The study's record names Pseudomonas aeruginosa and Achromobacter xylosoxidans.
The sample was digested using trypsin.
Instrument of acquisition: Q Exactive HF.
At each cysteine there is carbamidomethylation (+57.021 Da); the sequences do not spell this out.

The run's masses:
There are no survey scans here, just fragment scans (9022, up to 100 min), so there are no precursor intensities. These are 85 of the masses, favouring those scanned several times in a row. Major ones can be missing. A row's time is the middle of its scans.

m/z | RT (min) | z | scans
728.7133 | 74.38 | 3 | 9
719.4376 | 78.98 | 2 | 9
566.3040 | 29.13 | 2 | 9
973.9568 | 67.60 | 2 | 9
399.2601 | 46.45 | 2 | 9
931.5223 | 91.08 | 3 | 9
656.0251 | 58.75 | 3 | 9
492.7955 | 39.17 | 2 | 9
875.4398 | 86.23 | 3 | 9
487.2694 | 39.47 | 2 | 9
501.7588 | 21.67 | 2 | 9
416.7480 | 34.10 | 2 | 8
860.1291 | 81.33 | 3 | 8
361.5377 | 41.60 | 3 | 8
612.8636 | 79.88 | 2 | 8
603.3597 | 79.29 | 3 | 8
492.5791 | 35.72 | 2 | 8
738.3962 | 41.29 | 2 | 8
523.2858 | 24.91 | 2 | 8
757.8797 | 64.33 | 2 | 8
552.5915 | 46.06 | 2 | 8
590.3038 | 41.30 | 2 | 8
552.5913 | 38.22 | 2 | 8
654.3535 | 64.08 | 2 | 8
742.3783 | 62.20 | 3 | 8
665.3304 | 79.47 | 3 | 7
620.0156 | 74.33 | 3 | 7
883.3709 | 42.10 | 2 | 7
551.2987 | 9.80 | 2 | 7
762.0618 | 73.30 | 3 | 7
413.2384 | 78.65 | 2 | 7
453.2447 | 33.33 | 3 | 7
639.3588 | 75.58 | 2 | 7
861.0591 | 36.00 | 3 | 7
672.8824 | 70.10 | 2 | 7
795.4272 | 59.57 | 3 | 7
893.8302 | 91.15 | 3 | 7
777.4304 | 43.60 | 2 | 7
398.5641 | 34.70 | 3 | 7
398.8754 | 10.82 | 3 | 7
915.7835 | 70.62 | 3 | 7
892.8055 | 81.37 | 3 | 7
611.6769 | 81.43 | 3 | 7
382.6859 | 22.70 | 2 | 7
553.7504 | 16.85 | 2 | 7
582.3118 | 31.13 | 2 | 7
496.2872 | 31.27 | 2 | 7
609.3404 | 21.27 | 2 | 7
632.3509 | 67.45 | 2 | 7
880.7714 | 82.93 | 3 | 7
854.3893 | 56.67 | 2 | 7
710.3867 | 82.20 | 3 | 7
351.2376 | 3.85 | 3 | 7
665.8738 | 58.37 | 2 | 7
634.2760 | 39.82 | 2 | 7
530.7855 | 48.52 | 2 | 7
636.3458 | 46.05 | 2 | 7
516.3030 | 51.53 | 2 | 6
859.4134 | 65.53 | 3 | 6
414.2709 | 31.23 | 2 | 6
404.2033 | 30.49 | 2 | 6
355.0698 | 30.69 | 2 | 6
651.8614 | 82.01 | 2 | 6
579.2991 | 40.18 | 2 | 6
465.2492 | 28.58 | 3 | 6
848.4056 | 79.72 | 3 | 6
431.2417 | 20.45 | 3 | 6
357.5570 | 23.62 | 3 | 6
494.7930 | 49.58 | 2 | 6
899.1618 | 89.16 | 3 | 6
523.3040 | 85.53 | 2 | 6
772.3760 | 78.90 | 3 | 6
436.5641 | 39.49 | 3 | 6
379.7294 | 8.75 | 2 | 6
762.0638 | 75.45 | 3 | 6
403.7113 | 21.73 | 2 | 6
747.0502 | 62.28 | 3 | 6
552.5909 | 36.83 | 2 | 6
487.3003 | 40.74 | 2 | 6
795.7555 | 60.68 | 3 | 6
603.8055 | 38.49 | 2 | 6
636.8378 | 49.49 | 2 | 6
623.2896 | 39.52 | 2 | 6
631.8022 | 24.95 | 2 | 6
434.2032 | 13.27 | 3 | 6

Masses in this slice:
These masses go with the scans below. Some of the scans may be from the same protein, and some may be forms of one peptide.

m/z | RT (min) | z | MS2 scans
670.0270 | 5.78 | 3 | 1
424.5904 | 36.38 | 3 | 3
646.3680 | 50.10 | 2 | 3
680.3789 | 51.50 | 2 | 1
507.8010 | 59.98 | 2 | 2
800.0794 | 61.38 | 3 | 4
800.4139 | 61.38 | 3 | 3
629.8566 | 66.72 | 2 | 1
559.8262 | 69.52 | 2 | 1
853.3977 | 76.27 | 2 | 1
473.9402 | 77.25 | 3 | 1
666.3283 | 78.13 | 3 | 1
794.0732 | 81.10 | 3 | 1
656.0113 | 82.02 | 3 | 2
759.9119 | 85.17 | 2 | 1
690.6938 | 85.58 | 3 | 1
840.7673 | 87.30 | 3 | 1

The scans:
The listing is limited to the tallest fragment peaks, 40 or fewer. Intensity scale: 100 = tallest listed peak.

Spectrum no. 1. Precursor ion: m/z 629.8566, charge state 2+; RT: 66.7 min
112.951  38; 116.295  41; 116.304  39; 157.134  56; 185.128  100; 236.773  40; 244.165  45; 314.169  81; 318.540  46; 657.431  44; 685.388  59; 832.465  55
Best hit: LAELFLEAGAPK
Conf.: 90%
Also possible: none found
From: Methylmalonate-semialdehyde dehydrogenase [acylating] (mmsA, P28810, Pseudomonas aeruginosa)
Ion assignments: 157.134 -> a2 | 185.128 -> b2 | 244.165 -> y2 | 314.169 -> b3 | 685.388 -> y7 | 832.465 -> y8

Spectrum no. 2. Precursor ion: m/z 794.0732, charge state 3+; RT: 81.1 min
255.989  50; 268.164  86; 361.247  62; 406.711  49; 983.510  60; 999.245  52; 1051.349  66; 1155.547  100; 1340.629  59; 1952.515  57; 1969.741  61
Best hit: GGVPVAIFEGINAGDSDYSAVITK
Conf.: 60%
Also possible: none found
From: Branched-chain amino acid ABC transporter substrate-binding protein (O9570_06035, A0A0D6HJS3, Alcaligenes xylosoxydans), if the peptide is right
Ion assignments: 268.164 -> internal PVA | 361.247 -> y3 | 983.510 -> y9 | 1155.547 -> y11 | 1340.629 -> y13

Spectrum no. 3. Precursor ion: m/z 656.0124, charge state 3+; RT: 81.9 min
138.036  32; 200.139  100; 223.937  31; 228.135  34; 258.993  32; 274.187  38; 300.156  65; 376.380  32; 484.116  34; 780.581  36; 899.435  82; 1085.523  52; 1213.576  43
Best hit: NIGIELLGAWPFEHDVR
Conf.: 90%
Also possible: none found
From: Outer membrane beta-barrel protein (O9570_24840, A0A0D6FH16, Alcaligenes xylosoxydans)
Ion assignments: 200.139 -> a2 | 228.135 -> b2 | 274.187 -> y2 | 300.156 -> internal GIE | 899.435 -> y7 | 1085.523 -> y8 | 1213.576 -> y10

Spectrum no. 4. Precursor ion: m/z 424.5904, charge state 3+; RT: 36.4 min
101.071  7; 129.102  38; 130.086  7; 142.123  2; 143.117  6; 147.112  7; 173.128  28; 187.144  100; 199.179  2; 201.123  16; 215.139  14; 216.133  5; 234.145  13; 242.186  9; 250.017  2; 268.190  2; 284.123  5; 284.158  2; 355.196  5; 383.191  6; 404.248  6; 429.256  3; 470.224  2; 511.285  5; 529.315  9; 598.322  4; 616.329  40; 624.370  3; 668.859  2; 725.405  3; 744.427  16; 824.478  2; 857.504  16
Best hit: TLSIIKPDAVSK
Conf.: 99%
Also possible: none found
From: Nucleoside diphosphate kinase (ndk, Q59636, Pseudomonas aeruginosa)
Ion assignments: 129.102 -> y1-H2O | 130.086 -> y1-NH3 | 147.112 -> y1 | 173.128 -> internal LS-CO | 187.144 -> a2 | 201.123 -> internal LS | 215.139 -> b2 | 216.133 -> y2-H2O | 234.145 -> y2 | 242.186 -> internal IK | 284.123 -> internal PDA | 284.158 -> b3-H2O | 383.191 -> internal PDAV | 404.248 -> y4 | 429.256 -> y8(2+) | 470.224 -> internal PDAVS | 529.315 -> y10(2+) | 598.322 -> y6-H2O | 616.329 -> y6 | 744.427 -> y7 | 857.504 -> y8

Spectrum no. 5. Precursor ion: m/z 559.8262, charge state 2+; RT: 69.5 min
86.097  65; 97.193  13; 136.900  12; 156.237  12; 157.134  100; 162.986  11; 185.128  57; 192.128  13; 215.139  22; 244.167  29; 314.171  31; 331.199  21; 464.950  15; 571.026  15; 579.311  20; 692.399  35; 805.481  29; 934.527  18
Best hit: ALEILTFSPK
Conf.: 99%
Also possible: none found
From: Large ribosomal subunit protein uL22 (rplV, A0A0X8P189, Alcaligenes xylosoxydans)
Ion assignments: 86.097 -> imm. L/I | 157.134 -> a2 | 185.128 -> b2 | 215.139 -> internal LT | 244.167 -> y2 | 314.171 -> b3 | 331.199 -> y3 | 579.311 -> y5 | 692.399 -> y6 | 805.481 -> y7 | 934.527 -> y8

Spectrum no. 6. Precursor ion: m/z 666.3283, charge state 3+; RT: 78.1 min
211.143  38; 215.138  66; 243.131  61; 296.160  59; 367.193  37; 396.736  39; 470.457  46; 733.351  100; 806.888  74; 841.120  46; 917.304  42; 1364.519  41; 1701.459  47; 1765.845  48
Best hit: ELAAFAQFASDLDDATRR
Conf.: 60%
Also possible: none found
From: ATP synthase subunit alpha (atpA, A0A2L0PTX4, Alcaligenes xylosoxydans), if the peptide is right
Ion assignments: 215.138 -> a2 | 243.131 -> b2 | 296.160 -> b3-H2O | 367.193 -> b4-H2O | 733.351 -> y6 | 806.888 -> y14(2+)

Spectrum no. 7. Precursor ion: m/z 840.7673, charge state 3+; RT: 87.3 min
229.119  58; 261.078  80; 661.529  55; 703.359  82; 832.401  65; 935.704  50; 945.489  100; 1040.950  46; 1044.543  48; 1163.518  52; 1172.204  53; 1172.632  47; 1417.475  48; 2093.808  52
Best hit: DLVSFM(+15.99)TSGPVVVQVLEGEDAIAK
Conf.: 90%
Also possible: none found
From: Nucleoside diphosphate kinase (ndk, Q59636, Pseudomonas aeruginosa)
Ion assignments: 229.119 -> b2 | 703.359 -> y7 | 832.401 -> y8 | 945.489 -> y9 | 1044.543 -> y10 | 1172.632 -> y11

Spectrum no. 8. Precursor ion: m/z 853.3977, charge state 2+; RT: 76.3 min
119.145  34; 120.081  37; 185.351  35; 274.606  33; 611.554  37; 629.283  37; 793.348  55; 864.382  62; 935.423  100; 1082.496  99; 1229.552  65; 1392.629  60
Best hit: EIAYFFAATEVCER
Conf.: 90%
Also possible: none found
From: Nucleoside diphosphate kinase (ndk, Q59636, Pseudomonas aeruginosa)
Ion assignments: 120.081 -> imm. F | 793.348 -> y6 | 864.382 -> y7 | 935.423 -> y8 | 1082.496 -> y9 | 1229.552 -> y10 | 1392.629 -> y11

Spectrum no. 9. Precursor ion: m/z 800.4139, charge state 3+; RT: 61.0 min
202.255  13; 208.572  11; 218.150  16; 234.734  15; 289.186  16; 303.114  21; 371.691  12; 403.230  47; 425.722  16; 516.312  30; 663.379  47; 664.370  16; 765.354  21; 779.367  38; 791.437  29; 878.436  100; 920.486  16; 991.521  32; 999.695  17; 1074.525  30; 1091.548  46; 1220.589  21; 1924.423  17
Best hit: NYEFIFRTIGRDDQQGPAAAK isolated at M+2
Conf.: 50%
Also possible: none found
From: Branched-chain amino acid ABC transporter substrate-binding protein (O9570_06035, A0A0D6HJS3, Alcaligenes xylosoxydans), if the peptide is right
Ion assignments: 218.150 -> y2 | 289.186 -> y3 | 878.436 -> b14(2+)

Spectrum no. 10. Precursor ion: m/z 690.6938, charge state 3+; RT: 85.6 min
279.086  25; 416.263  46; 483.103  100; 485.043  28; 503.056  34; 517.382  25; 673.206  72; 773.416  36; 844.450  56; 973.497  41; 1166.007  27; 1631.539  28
Best hit: FAPVACAGPLLEAELDALGR
Conf.: 60%
Also possible: none found
From: Phosphoglycerate kinase (pgk, A0A9W5EM25, Alcaligenes xylosoxydans), if the peptide is right
Ion assignments: 416.263 -> y4 | 773.416 -> y7 | 844.450 -> y8 | 973.497 -> y9

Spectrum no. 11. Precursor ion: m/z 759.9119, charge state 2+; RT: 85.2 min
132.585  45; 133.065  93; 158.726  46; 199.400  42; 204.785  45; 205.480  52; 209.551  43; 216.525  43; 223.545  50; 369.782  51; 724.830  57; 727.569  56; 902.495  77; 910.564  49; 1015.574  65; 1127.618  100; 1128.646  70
Best hit: FAGDLLAVVDTLER
Conf.: 60%
Also possible: none found
From: Protein GrpE (grpE, Q9HV42, Pseudomonas aeruginosa), if the peptide is right
Ion assignments: 902.495 -> y8 | 1015.574 -> y9 | 1128.646 -> y10

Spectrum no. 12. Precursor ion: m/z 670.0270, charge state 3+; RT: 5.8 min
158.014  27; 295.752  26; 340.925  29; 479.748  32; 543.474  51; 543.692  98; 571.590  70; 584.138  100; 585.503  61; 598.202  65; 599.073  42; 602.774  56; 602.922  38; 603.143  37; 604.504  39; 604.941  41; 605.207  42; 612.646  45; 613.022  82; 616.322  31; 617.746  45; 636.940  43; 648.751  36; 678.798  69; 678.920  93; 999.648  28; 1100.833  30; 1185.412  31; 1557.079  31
Best hit: not identified

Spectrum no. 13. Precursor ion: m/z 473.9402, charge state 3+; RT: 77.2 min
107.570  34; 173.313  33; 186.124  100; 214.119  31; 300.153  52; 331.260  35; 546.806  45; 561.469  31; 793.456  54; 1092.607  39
Best hit: NVIGEILTRFEK isolated at M+1
Conf.: 85%
Also possible: none found
From: Nucleoside diphosphate kinase (ndk, Q59636, Pseudomonas aeruginosa)
Ion assignments: 186.124 -> a2 | 214.119 -> b2 | 300.153 -> internal IGE | 546.806 -> y9(2+) | 793.456 -> y6 | 1092.607 -> y9

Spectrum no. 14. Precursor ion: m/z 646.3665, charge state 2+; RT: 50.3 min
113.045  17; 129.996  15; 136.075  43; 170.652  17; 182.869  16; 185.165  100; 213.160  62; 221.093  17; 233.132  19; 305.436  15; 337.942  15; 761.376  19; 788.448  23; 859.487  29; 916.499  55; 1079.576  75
Best hit: IVYGALEQVATK
Conf.: 90%
Also possible: none found
From: Small ribosomal subunit protein uS7 (rpsG, A0A0D6IVQ3, Alcaligenes xylosoxydans)
Ion assignments: 136.075 -> imm. Y | 185.165 -> a2 | 213.160 -> b2 | 221.093 -> internal YG | 788.448 -> y7 | 859.487 -> y8 | 916.499 -> y9 | 1079.576 -> y10

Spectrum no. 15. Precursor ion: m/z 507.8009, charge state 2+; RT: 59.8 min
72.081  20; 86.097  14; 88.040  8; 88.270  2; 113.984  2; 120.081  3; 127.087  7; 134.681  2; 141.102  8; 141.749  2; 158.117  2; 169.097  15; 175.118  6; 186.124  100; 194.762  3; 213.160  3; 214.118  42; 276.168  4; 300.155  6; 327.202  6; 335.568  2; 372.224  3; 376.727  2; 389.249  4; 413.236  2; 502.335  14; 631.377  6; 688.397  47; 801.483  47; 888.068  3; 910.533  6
Best hit: NVIGEILTR
Conf.: 99%
Also possible: none found
From: Nucleoside diphosphate kinase (ndk, Q59636, Pseudomonas aeruginosa)
Ion assignments: 72.081 -> imm. V | 86.097 -> imm. L/I | 175.118 -> y1 | 186.124 -> a2 | 213.160 -> internal VI | 214.118 -> b2 | 276.168 -> y2 | 300.155 -> internal IGE | 327.202 -> b3 | 372.224 -> y3-NH3 | 389.249 -> y3 | 502.335 -> y4 | 631.377 -> y5 | 688.397 -> y6 | 801.483 -> y7

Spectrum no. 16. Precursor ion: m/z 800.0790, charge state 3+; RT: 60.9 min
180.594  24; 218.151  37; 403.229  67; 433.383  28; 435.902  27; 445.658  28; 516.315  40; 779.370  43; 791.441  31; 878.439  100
Best hit: no confident match

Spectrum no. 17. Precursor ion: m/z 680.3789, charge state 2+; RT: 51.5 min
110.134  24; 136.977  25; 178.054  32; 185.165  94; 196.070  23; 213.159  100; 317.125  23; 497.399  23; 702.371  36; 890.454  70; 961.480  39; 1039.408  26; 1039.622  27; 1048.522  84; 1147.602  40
Best hit: VLVSASTVEAEVR
Conf.: 90%
Also possible: none found
From: Large ribosomal subunit protein uL18 (rplR, A0A0D6IVF6, Alcaligenes xylosoxydans)
Ion assignments: 185.165 -> a2 | 213.159 -> b2 | 702.371 -> y6 | 890.454 -> y8 | 961.480 -> y9 | 1048.522 -> y10 | 1147.602 -> y11

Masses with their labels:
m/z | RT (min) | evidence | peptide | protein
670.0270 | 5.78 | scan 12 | unassigned | -
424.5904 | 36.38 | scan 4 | TLSIIKPDAVSK | ndk
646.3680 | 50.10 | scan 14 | IVYGALEQVATK | rpsG
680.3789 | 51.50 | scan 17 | VLVSASTVEAEVR | rplR
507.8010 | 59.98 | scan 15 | NVIGEILTR | ndk
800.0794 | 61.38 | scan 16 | unassigned | -
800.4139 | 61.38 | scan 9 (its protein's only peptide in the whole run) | NYEFIFRTIGRDDQQGPAAAK isolated at M+2 (uncertain) | Branched-chain amino acid ABC transporter substrate-binding protein (A0A0D6HJS3), if the peptide is right (rests on one peptide)
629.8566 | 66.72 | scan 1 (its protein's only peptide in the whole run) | LAELFLEAGAPK | mmsA (rests on one peptide)
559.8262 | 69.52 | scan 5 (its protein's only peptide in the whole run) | ALEILTFSPK | rplV (rests on one peptide)
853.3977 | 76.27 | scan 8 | EIAYFFAATEVCER | ndk
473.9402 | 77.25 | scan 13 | NVIGEILTRFEK isolated at M+1 | ndk
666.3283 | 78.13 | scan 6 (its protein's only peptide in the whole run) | ELAAFAQFASDLDDATRR (uncertain) | atpA, if the peptide is right (rests on one peptide)
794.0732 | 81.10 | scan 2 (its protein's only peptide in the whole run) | GGVPVAIFEGINAGDSDYSAVITK (uncertain) | Branched-chain amino acid ABC transporter substrate-binding protein (A0A0D6HJS3), if the peptide is right (rests on one peptide)
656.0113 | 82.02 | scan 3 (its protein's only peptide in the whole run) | NIGIELLGAWPFEHDVR | Outer membrane beta-barrel protein (A0A0D6FH16) (rests on one peptide)
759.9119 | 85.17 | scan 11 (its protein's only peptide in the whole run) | FAGDLLAVVDTLER (uncertain) | grpE, if the peptide is right (rests on one peptide)
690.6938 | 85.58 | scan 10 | FAPVACAGPLLEAELDALGR (uncertain) | pgk, if the peptide is right
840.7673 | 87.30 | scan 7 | DLVSFM(+15.99)TSGPVVVQVLEGEDAIAK | ndk

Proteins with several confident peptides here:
- Scans 4, 7, 8, 13 and 15: 5 peptides of Nucleoside diphosphate kinase (ndk, Q59636, Pseudomonas aeruginosa). These scans cover residues 6-29, 62-85 and 128-141 of its 143 residues.